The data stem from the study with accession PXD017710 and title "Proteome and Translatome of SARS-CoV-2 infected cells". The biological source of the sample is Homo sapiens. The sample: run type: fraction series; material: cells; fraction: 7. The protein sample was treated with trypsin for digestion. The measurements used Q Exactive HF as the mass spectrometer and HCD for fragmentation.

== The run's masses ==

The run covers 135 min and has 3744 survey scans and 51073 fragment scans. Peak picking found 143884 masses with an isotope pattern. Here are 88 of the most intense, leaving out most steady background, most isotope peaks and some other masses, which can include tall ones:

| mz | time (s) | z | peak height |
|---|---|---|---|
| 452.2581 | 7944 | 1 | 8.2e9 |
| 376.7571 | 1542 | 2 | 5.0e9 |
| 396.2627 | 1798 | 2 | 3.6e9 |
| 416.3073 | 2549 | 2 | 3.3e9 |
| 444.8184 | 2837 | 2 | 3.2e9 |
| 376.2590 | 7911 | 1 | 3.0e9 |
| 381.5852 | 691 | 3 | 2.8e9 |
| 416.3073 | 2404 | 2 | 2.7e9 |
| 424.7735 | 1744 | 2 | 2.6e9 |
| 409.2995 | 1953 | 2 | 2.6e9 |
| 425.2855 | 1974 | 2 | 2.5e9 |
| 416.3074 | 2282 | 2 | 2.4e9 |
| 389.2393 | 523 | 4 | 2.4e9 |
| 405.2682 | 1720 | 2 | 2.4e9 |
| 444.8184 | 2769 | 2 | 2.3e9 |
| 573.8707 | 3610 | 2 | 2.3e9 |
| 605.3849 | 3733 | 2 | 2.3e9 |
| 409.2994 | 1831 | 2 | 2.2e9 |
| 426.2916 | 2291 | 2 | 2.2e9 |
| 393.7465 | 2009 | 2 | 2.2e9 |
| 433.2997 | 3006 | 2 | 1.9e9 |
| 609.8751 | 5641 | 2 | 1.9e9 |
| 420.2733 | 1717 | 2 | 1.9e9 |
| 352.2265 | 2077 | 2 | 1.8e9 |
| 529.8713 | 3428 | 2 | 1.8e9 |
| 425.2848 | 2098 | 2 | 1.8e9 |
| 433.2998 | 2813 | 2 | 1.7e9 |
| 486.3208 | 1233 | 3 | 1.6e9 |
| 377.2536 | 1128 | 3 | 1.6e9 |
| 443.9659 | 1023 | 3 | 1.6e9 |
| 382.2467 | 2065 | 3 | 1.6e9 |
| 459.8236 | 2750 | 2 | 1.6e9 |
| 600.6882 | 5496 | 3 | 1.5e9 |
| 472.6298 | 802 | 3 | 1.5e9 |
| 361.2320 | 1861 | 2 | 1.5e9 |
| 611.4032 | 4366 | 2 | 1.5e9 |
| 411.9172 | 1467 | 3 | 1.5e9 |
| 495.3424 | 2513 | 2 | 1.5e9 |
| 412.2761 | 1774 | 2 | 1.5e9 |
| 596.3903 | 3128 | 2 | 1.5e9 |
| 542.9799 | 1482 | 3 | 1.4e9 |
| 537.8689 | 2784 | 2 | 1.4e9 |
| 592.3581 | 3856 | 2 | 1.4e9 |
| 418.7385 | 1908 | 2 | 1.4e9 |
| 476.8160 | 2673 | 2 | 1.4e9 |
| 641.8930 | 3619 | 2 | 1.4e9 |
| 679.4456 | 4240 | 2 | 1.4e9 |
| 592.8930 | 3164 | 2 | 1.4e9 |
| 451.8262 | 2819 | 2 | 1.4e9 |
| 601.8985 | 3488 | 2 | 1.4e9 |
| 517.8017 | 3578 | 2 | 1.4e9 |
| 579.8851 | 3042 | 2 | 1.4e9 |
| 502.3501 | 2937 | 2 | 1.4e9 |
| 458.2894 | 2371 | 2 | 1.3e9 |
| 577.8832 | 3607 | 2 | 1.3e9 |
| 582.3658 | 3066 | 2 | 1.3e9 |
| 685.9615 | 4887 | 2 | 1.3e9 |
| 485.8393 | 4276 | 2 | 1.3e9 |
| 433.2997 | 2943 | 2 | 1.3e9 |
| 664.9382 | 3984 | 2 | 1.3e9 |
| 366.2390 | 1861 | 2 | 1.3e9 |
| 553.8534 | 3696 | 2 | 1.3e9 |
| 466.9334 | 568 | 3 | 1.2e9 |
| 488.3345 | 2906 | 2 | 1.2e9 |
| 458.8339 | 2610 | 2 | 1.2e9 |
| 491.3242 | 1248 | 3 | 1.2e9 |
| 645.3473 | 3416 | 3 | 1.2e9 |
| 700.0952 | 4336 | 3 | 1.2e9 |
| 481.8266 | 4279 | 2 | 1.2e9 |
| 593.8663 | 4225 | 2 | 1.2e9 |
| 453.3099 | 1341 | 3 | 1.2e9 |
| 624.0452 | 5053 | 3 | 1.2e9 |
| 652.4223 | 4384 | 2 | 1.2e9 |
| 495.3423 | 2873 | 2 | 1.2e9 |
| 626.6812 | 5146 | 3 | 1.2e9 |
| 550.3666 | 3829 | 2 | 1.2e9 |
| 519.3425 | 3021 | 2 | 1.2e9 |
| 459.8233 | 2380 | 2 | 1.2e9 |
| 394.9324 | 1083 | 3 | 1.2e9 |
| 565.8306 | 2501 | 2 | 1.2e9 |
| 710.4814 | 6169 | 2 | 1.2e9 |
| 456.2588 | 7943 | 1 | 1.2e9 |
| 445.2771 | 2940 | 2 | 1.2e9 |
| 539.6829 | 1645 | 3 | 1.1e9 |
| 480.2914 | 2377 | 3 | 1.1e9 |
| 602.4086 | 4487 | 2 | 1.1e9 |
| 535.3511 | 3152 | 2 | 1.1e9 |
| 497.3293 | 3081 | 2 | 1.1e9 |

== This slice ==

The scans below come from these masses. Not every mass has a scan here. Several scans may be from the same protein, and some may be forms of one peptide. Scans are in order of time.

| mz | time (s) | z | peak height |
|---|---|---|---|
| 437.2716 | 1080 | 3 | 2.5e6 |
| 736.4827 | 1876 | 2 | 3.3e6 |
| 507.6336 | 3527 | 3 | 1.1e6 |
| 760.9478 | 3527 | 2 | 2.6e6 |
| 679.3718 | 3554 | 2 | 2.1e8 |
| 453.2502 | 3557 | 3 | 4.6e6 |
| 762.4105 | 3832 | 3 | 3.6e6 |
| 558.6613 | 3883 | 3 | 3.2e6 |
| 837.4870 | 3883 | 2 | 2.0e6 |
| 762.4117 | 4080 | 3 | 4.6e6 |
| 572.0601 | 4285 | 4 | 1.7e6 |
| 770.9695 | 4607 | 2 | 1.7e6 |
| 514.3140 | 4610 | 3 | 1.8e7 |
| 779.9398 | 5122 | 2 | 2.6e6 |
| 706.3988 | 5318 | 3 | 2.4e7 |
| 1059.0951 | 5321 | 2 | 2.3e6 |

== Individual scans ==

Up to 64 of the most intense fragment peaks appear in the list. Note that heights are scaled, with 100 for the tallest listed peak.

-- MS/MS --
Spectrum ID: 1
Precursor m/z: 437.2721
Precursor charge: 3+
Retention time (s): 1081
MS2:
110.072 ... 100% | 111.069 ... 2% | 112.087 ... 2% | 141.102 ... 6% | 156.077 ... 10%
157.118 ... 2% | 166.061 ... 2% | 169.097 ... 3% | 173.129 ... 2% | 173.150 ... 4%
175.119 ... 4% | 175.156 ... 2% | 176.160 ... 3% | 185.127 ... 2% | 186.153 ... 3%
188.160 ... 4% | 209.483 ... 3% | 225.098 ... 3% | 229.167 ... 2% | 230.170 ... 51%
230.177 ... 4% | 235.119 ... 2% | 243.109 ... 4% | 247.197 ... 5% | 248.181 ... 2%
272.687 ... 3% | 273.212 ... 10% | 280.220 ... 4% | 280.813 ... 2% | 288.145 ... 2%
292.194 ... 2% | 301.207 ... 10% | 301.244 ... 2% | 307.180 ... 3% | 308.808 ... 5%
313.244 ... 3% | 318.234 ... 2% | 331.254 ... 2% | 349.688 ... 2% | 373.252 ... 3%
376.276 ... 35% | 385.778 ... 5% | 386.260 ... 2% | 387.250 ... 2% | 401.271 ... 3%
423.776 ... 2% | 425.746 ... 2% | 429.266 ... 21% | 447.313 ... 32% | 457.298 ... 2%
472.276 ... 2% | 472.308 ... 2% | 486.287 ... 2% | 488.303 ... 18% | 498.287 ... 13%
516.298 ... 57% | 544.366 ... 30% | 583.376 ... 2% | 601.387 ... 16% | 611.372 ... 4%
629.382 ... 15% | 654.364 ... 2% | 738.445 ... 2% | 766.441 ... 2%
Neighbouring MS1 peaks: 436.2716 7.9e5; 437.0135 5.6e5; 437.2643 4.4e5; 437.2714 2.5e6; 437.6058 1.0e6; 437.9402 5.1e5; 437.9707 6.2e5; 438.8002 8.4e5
Potential peptides:
1) [+229.1629]-AQSIHPAK[+229.1629] [firm]
Protein: Tuberin (TSC2, P49815)
Peak annotations: 110.072 = H immonium | 141.102 = int(PA-CO) | 169.097 = int(PA) | 230.170 = intact tag | 235.119 = int(HP) | 272.687 = y3²⁺ | 273.212 = a1 | 301.207 = b1 | 376.276 = y1 | 401.271 = a2 | 429.266 = b2 | 447.313 = y2 | 488.303 = a3 | 498.287 = b3-H2O | 516.298 = b3 | 544.366 = y3 | 601.387 = a4 | 611.372 = b4-H2O | 629.382 = b4 | 738.445 = a5 | 766.441 = b5

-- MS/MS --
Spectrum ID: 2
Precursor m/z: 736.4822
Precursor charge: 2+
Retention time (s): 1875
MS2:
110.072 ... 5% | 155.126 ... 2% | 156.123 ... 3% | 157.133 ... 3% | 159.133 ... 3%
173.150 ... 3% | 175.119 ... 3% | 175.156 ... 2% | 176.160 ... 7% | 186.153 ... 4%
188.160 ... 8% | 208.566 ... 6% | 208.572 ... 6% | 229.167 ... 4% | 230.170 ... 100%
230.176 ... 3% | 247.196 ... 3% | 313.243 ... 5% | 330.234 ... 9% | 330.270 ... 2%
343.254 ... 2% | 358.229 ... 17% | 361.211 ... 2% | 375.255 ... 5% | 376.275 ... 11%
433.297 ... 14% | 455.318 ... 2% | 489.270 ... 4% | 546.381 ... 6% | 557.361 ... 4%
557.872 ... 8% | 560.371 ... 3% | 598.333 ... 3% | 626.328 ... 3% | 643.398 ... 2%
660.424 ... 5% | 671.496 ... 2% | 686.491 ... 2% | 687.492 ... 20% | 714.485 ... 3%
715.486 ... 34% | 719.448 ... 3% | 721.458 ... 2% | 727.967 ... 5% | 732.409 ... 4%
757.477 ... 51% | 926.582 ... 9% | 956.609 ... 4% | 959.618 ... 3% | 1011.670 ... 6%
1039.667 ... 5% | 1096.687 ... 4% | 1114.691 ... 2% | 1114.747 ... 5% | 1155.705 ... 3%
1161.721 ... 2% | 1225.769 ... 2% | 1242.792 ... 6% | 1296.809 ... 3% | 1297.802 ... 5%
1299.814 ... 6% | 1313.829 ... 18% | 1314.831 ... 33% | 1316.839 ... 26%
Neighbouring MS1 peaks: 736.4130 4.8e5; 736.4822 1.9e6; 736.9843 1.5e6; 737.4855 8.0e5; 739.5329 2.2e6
Potential peptides:
1) [+229.1629]-QK[+229.1629]PNLGK[+229.1629] [firm]
Protein: ATP-binding cassette sub-family E member 1 (ABCE1, P61221)
Peak annotations: 230.170 = intact tag | 330.234 = a1 | 358.229 = b1 | 376.275 = y1 | 433.297 = y2 | 546.381 = y3 | 557.872 = y6²⁺ | 643.398 = y4-NH3 | 660.424 = y4 | 687.492 = a2 | 715.486 = b2 | 727.967 = p-NH3²⁺ | 757.477 = y5 | 926.582 = b4 | 1011.670 = a5 | 1039.667 = b5 | 1096.687 = b6

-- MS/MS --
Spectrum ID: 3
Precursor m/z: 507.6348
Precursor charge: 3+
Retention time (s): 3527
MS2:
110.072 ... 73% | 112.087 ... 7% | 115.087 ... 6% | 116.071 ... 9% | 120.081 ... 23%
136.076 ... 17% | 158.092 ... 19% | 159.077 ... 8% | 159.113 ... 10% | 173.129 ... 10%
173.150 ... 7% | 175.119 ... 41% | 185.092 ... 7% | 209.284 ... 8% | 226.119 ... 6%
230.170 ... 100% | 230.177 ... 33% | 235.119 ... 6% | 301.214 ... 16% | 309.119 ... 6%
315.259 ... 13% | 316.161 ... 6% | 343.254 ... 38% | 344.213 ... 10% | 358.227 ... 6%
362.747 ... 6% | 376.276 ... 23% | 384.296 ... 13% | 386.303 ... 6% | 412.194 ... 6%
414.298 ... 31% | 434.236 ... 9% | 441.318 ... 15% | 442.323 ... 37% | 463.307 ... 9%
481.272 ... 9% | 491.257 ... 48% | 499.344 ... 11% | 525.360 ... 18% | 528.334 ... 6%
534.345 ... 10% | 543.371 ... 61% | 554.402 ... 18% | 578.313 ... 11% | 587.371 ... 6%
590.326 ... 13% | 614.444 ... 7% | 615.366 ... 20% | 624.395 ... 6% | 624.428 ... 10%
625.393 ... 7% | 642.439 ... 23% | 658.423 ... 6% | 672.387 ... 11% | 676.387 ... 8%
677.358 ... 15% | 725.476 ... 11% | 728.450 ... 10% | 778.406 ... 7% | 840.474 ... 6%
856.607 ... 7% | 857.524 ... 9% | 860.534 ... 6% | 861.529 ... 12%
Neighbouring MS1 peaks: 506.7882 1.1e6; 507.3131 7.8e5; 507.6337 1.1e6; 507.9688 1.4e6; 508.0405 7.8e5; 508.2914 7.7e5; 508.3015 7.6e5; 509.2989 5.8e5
Potential peptides:
1) [+229.1629]-LVTVTTSVGTGTR [firm]
Protein: Tuberin (TSC2, P49815)
Peak annotations: 112.087 = R-NH3 immonium | 158.092 = y1-NH3 | 175.119 = y1 | 230.170 = intact tag | 315.259 = a1 | 316.161 = y3-NH3 | 343.254 = b1 | 434.236 = y4 | 442.323 = b2 | 491.257 = y5 | 525.360 = b3-H2O | 543.371 = b3 | 590.326 = y6 | 614.444 = a4 | 624.428 = b4-H2O | 642.439 = b4 | 677.358 = y7 | 725.476 = b5-H2O | 778.406 = y8

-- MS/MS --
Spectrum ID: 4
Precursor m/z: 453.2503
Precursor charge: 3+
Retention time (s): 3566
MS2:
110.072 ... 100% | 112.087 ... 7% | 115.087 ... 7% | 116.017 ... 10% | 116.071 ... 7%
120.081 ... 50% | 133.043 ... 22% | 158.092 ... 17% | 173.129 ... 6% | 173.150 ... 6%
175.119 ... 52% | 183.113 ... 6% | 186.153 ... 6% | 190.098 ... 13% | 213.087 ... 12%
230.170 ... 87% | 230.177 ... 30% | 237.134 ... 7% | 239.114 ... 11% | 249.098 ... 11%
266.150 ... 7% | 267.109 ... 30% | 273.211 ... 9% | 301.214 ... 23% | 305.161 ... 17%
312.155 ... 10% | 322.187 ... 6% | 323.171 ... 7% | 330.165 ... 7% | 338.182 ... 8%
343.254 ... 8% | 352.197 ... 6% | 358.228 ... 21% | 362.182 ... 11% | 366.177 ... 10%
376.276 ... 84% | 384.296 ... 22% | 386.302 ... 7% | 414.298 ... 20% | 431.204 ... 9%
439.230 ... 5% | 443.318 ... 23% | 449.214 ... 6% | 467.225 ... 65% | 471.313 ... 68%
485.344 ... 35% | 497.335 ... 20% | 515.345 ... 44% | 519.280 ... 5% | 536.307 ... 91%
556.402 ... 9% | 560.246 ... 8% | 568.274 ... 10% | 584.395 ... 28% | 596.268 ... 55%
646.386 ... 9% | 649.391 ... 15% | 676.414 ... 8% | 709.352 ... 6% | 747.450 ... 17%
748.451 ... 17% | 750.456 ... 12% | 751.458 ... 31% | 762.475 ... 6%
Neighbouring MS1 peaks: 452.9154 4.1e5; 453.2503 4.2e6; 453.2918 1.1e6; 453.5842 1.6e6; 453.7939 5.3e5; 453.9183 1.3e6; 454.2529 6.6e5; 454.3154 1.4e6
Potential peptides:
1) [+42.0106]-STVHEILC[+57.0215]K[+229.1629] [firm]
Protein: Annexin A2 (ANXA2, P07355) (or a close relative)
Peak annotations: 110.072 = H immonium | 133.043 = C(cam) immonium | 213.087 = b2-H2O | 230.170 = intact tag | 312.155 = b3-H2O | 330.165 = b3 | 338.182 = int(TVH) | 366.177 = int(VHE) | 376.276 = y1 | 439.230 = a4 | 449.214 = b4-H2O | 467.225 = b4 | 519.280 = y2-NH3 | 536.307 = y2 | 568.274 = a5 | 596.268 = b5 | 649.391 = y3 | 709.352 = b6 | 762.475 = y4

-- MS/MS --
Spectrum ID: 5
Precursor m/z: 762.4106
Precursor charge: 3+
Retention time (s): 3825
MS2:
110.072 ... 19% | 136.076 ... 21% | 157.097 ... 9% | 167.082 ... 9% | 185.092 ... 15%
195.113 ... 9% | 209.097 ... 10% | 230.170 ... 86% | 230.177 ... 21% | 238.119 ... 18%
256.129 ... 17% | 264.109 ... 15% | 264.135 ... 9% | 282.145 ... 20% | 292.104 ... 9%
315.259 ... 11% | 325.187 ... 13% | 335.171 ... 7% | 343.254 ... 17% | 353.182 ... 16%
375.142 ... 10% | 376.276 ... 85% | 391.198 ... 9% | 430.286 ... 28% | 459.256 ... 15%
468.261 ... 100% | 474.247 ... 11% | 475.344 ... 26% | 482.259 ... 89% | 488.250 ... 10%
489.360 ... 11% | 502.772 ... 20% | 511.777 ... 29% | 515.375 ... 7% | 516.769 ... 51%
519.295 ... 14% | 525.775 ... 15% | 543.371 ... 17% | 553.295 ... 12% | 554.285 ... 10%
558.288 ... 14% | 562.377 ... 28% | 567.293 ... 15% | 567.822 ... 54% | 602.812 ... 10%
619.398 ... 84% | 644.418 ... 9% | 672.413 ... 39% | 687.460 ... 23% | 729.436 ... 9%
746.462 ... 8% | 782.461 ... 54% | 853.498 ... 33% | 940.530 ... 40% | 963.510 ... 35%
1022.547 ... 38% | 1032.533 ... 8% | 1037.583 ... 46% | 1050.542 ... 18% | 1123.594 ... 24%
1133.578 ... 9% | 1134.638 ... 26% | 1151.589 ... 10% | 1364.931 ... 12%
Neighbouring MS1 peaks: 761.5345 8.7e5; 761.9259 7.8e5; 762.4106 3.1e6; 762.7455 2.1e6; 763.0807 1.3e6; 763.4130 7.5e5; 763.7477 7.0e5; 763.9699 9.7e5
Potential peptides:
1) [+229.1629]-LSLEGD[-18.0106]HSTPPSAYGSVK[+229.1629] [good]
Protein: Annexin A2 (ANXA2, P07355) (or a close relative)
Peak annotations: 110.072 = H immonium | 136.076 = Y immonium | 157.097 = int(PS-CO) | 167.082 = int(PS-H2O) | 185.092 = int(PS) | 195.113 = int(PP) | 230.170 = intact tag | 238.119 = int(PSA-H2O) | 256.129 = int(PSA) | 264.135 = int(PPS-H2O) | 282.145 = int(PPS) | 292.104 = int(GD[-18.0106]H) | 315.259 = a1 | 343.254 = b1 | 353.182 = int(PPSA) | 376.276 = y1 | 430.286 = b2 | 475.344 = y2 | 482.259 = b7²⁺ | 515.375 = a3 | 516.769 = b8-H2O²⁺ | 519.295 = y8²⁺ | 525.775 = b8²⁺ | 543.371 = b3 | 562.377 = y3 | 567.293 = b9-H2O²⁺ | 567.822 = y9²⁺ | 619.398 = y4 | 644.418 = a4 | 672.413 = b4 | 729.436 = b5 | 782.461 = y5 | 853.498 = y6 | 940.530 = y7 | 963.510 = b7 | 1022.547 = a8 | 1032.533 = b8-H2O | 1037.583 = y8 | 1050.542 = b8 | 1123.594 = a9 | 1133.578 = b9-H2O | 1134.638 = y9 | 1151.589 = b9

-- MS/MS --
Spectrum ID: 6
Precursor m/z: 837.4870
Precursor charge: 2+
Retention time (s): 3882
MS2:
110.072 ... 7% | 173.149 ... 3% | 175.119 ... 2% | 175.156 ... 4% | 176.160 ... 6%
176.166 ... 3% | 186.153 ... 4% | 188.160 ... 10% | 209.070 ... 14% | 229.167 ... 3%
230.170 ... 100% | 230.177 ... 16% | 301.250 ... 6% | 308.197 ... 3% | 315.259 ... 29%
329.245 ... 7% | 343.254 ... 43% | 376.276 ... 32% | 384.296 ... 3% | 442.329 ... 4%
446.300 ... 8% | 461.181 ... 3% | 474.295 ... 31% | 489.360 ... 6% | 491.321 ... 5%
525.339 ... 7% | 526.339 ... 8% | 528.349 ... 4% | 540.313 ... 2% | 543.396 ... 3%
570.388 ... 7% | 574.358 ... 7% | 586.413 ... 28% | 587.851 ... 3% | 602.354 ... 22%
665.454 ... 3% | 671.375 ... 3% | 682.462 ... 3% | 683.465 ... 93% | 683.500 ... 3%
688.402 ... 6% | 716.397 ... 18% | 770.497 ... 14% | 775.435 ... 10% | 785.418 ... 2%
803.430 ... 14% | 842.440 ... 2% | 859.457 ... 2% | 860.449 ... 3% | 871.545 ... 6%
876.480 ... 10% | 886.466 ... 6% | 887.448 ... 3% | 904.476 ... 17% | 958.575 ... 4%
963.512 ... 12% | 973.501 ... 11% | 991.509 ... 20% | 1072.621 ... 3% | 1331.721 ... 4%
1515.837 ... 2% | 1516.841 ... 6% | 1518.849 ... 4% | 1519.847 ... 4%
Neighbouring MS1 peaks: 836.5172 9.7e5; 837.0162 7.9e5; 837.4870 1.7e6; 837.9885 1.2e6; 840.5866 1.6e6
Potential peptides:
1) [+229.1629]-LMQNSTSPPLK[+229.1629] [firm]
Protein: Phospholipid-transporting ATPase IA (ATP8A1, Q9Y2Q0)
Peak annotations: 230.170 = intact tag | 308.197 = int(PPL) | 315.259 = a1 | 343.254 = b1 | 376.276 = y1 | 446.300 = a2 | 461.181 = int(MQNS) | 474.295 = b2 | 489.360 = y2 | 574.358 = a3 | 586.413 = y3 | 602.354 = b3 | 665.454 = y4-H2O | 683.465 = y4 | 688.402 = a4 | 716.397 = b4 | 770.497 = y5 | 775.435 = a5 | 785.418 = b5-H2O | 803.430 = b5 | 871.545 = y6 | 876.480 = a6 | 886.466 = b6-H2O | 887.448 = b6-NH3 | 904.476 = b6 | 958.575 = y7 | 963.512 = a7 | 973.501 = b7-H2O | 991.509 = b7 | 1072.621 = y8 | 1331.721 = y10

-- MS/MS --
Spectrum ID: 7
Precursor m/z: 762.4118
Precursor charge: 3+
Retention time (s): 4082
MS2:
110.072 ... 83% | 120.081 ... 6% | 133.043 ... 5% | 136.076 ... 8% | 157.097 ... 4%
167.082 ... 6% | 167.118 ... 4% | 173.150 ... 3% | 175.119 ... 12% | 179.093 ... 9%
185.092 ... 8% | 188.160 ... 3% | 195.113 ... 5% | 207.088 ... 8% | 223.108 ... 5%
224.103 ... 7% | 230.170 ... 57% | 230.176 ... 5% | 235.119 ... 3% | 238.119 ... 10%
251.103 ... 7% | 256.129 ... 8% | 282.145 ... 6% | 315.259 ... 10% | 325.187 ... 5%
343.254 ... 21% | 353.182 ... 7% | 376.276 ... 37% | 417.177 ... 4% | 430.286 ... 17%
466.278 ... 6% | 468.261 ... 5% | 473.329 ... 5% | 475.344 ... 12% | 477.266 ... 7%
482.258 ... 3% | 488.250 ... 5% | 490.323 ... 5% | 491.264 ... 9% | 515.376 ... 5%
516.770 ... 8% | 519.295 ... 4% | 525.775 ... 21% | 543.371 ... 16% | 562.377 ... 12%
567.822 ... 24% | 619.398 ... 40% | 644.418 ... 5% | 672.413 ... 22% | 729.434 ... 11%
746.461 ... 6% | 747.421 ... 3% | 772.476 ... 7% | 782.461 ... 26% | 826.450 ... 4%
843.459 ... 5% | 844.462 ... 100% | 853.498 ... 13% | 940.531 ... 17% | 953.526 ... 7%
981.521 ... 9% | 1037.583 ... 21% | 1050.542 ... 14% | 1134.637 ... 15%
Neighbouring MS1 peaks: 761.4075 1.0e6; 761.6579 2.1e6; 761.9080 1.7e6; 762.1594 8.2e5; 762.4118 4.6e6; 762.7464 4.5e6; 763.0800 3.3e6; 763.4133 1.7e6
The same precursor as scan 5, but 4 min later. A modification may sit on another residue here, which would move the fragments between the two sites. Shared peaks include scan 5's y4, y5, y6, y7, y8, y8²⁺, y9 and y9²⁺.
Potential peptides:
1) [+229.1629]-LSLEGDHS[-18.0106]TPPSAYGSVK[+229.1629] [good]
Protein: Annexin A2 (ANXA2, P07355) (or a close relative)
Peak annotations: 110.072 = H immonium | 136.076 = Y immonium | 157.097 = int(PS-CO) | 167.082 = int(PS-H2O) | 167.118 = int(PP-CO) | 179.093 = int(HS[-18.0106]-CO) | 185.092 = int(PS) | 195.113 = int(PP) | 207.088 = int(HS[-18.0106]) | 230.170 = intact tag | 238.119 = int(PSA-H2O) | 256.129 = int(PSA) | 282.145 = int(PPS) | 315.259 = a1 | 343.254 = b1 | 353.182 = int(PPSA) | 376.276 = y1 | 430.286 = b2 | 475.344 = y2 | 482.258 = b7-H2O²⁺ | 491.264 = b7²⁺ | 515.376 = a3 | 516.770 = b8-H2O²⁺ | 519.295 = y8²⁺ | 525.775 = b8²⁺ | 543.371 = b3 | 562.377 = y3 | 567.822 = y9²⁺ | 619.398 = y4 | 644.418 = a4 | 672.413 = b4 | 729.434 = b5 | 782.461 = y5 | 826.450 = b6-H2O | 844.462 = b6 | 853.498 = y6 | 940.531 = y7 | 953.526 = a7 | 981.521 = b7 | 1037.583 = y8 | 1050.542 = b8 | 1134.637 = y9

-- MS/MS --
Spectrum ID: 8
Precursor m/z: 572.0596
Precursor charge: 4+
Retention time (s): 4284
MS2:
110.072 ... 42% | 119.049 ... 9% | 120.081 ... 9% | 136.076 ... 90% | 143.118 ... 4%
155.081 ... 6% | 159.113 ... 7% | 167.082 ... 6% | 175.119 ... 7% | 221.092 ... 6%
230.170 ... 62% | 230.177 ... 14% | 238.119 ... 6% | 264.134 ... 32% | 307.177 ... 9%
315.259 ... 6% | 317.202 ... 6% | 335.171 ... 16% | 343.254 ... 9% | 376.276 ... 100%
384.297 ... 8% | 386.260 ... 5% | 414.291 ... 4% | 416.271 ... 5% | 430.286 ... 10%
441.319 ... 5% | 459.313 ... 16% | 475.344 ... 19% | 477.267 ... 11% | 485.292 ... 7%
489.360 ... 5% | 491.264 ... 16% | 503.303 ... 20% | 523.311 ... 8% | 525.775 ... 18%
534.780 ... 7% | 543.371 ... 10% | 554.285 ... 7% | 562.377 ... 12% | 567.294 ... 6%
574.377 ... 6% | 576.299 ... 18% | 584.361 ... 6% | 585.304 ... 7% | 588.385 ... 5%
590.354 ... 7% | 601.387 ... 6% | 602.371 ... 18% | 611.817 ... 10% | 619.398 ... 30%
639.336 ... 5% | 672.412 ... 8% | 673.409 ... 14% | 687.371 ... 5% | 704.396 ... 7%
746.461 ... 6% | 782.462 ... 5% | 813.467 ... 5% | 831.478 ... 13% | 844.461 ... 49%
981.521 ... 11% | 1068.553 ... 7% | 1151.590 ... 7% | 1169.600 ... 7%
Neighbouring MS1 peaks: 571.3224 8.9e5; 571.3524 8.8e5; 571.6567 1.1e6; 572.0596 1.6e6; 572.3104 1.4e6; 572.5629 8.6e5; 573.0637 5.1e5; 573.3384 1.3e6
Potential peptides: not identified

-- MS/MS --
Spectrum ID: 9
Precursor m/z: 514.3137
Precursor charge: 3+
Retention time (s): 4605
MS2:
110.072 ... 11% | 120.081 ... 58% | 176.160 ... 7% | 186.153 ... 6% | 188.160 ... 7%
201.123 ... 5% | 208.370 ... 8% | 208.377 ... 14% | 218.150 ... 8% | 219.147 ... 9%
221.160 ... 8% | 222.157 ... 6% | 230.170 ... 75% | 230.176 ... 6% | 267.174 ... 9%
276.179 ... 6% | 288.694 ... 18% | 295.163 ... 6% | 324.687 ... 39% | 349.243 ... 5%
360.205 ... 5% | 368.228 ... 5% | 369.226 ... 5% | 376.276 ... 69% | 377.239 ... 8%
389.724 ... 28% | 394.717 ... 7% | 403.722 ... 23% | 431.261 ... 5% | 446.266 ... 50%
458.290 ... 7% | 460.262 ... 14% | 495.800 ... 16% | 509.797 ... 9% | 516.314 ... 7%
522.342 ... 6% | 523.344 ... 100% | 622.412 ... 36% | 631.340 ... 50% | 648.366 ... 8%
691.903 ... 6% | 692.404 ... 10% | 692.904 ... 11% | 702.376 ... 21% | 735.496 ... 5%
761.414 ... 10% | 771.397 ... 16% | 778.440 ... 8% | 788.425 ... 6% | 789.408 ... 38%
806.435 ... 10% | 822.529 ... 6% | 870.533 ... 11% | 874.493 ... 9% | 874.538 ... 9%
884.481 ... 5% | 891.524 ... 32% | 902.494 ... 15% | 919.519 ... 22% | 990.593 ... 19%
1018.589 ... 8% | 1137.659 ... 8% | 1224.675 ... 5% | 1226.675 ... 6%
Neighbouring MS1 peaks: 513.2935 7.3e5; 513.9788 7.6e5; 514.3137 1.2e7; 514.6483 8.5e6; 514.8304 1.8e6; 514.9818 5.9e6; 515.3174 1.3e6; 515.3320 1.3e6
Potential peptides:
1) [+229.1629]-FRDASLVFK[+229.1629] [firm]
Protein: ATP-binding cassette sub-family E member 1 (ABCE1, P61221)
Peak annotations: 120.081 = F immonium | 201.123 = int(SL) | 230.170 = intact tag | 267.174 = b2²⁺ | 324.687 = b3²⁺ | 349.243 = a1 | 360.205 = b4²⁺ | 376.276 = y1 | 377.239 = b1 | 394.717 = b5-H2O²⁺ | 403.722 = b5²⁺ | 460.262 = b6²⁺ | 495.800 = y7-H2O²⁺ | 509.797 = b7²⁺ | 516.314 = b2-NH3 | 523.344 = y2 | 622.412 = y3 | 631.340 = b3-NH3 | 648.366 = b3 | 702.376 = b4-NH3 | 735.496 = y4 | 778.440 = a5 | 788.425 = b5-H2O | 789.408 = b5-NH3 | 806.435 = b5 | 822.529 = y5 | 891.524 = a6 | 902.494 = b6-NH3 | 919.519 = b6 | 990.593 = a7 | 1018.589 = b7

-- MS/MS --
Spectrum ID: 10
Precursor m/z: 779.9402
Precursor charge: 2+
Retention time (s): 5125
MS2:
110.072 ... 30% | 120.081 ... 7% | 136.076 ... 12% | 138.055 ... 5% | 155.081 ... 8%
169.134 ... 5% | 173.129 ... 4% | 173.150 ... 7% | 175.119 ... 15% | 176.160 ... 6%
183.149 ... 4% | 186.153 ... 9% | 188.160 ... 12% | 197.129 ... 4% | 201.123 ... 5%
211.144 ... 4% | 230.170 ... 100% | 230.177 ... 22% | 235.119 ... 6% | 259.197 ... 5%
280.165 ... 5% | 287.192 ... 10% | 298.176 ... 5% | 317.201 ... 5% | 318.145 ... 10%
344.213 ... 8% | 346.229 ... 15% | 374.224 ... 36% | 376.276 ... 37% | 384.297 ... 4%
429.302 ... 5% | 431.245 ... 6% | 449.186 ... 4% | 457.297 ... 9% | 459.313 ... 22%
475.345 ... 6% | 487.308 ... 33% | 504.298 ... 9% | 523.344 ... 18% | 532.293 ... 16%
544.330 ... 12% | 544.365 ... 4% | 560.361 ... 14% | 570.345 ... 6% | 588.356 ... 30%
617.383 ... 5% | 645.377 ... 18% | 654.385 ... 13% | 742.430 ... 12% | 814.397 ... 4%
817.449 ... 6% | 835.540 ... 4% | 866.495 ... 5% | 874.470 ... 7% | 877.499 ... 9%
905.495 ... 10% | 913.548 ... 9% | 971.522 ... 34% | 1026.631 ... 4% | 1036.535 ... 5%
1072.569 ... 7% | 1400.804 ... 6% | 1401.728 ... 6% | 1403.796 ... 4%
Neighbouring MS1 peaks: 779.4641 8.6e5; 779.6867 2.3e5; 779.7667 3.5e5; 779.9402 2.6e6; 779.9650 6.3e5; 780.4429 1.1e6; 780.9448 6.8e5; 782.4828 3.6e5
Potential peptides:
1) [+229.1629]-GSLTPGYMFK[+229.1629] [firm]
Protein: Kalirin (KALRN, O60229)
Peak annotations: 120.081 = F immonium | 136.076 = Y immonium | 155.081 = int(PG) | 173.129 = int(SL-CO) | 201.123 = int(SL) | 230.170 = intact tag | 259.197 = a1 | 287.192 = b1 | 318.145 = int(PGY) | 346.229 = a2 | 374.224 = b2 | 376.276 = y1 | 449.186 = int(PGYM) | 459.313 = a3 | 487.308 = b3 | 523.344 = y2 | 560.361 = a4 | 570.345 = b4-H2O | 588.356 = b4 | 654.385 = y3 | 742.430 = b6 | 817.449 = y4 | 874.470 = y5 | 877.499 = a7 | 905.495 = b7 | 971.522 = y6 | 1036.535 = b8 | 1072.569 = y7

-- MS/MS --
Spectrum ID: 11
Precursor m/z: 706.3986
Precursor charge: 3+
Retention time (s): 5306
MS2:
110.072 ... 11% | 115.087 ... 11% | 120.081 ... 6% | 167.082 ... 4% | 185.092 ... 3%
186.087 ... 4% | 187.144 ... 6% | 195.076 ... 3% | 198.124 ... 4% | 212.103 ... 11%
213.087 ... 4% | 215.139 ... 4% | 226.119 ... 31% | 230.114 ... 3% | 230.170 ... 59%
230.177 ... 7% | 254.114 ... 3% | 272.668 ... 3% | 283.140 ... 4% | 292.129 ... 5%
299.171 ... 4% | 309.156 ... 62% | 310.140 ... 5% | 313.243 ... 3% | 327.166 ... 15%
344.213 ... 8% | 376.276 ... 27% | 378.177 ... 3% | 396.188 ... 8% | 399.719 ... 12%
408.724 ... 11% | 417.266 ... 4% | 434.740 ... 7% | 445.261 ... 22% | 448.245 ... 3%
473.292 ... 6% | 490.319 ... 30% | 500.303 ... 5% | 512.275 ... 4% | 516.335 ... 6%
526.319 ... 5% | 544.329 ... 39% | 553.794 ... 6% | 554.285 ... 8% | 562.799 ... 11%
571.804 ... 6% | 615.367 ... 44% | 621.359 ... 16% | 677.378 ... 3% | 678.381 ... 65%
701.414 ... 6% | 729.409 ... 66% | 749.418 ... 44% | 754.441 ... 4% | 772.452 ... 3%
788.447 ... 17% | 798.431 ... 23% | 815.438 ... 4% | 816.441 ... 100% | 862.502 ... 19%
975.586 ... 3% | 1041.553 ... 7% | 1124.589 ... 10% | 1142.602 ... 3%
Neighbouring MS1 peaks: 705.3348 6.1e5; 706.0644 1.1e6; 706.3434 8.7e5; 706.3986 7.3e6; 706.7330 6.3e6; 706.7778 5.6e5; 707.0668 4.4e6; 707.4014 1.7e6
Potential peptides:
1) [+229.1629]-NTVANSPQTLLAGMNK[+229.1629] [firm]
Protein: ATP-binding cassette sub-family E member 1 (ABCE1, P61221)
Peak annotations: 167.082 = int(SP-H2O) | 185.092 = int(SP) | 186.087 = int(AN) | 187.144 = int(TL-CO) | 198.124 = int(PQ-CO) | 212.103 = int(QT-H2O) | 215.139 = int(TL) | 226.119 = int(PQ) | 230.114 = int(QT) | 230.170 = intact tag | 309.156 = int(PQT-H2O) | 327.166 = int(PQT) | 344.213 = b1 | 376.276 = y1 | 417.266 = a2 | 445.261 = b2 | 473.292 = y2-NH3 | 490.319 = y2 | 516.335 = a3 | 526.319 = b3-H2O | 544.329 = b3 | 615.367 = b4 | 621.359 = y3 | 678.381 = y4 | 701.414 = a5 | 729.409 = b5 | 749.418 = y5 | 788.447 = a6 | 798.431 = b6-H2O | 816.441 = b6 | 862.502 = y6 | 975.586 = y7 | 1041.553 = b8 | 1124.589 = b9-H2O | 1142.602 = b9

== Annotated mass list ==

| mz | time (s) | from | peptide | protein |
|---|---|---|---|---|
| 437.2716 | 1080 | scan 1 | [+229.1629]-AQSIHPAK[+229.1629] | TSC2 |
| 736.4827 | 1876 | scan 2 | [+229.1629]-QK[+229.1629]PNLGK[+229.1629] | ABCE1 |
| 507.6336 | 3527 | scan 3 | [+229.1629]-LVTVTTSVGTGTR | TSC2 |
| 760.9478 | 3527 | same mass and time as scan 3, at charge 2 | [+229.1629]-LVTVTTSVGTGTR | TSC2 |
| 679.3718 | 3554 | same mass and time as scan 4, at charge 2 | [+42.0106]-STVHEILC[+57.0215]K[+229.1629] | ANXA2 (or a close relative) |
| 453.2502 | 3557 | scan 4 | [+42.0106]-STVHEILC[+57.0215]K[+229.1629] | ANXA2 (or a close relative) |
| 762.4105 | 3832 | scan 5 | [+229.1629]-LSLEGD[-18.0106]HSTPPSAYGSVK[+229.1629] | ANXA2 (or a close relative) |
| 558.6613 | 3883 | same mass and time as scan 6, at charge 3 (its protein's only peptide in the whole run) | [+229.1629]-LMQNSTSPPLK[+229.1629] | ATP8A1 (rests on one peptide) |
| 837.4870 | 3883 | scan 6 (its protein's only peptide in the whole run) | [+229.1629]-LMQNSTSPPLK[+229.1629] | ATP8A1 (rests on one peptide) |
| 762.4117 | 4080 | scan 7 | [+229.1629]-LSLEGDHS[-18.0106]TPPSAYGSVK[+229.1629] | ANXA2 (or a close relative) |
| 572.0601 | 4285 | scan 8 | unlabelled | - |
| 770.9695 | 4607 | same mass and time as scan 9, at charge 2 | [+229.1629]-FRDASLVFK[+229.1629] | ABCE1 |
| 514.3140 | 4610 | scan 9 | [+229.1629]-FRDASLVFK[+229.1629] | ABCE1 |
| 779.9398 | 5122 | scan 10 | [+229.1629]-GSLTPGYMFK[+229.1629] | KALRN |
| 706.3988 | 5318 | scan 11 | [+229.1629]-NTVANSPQTLLAGMNK[+229.1629] | ABCE1 |
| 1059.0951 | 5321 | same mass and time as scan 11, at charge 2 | [+229.1629]-NTVANSPQTLLAGMNK[+229.1629] | ABCE1 |

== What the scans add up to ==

- Scans 1 and 3: 2 peptides of Tuberin (TSC2, P49815). These scans cover residues 431-438 and 1066-1078 of its 1807 residues.
- Scans 2, 9 and 11: 3 peptides of ATP-binding cassette sub-family E member 1 (ABCE1, P61221). These scans cover residues 127-133, 324-332 and 542-557 of its 599 residues.
- Scans 4, 5 and 7: 2 peptides of Annexin A2 (ANXA2, P07355). These scans cover residues 2-28 of its 339 residues. Each could also come from a close relative.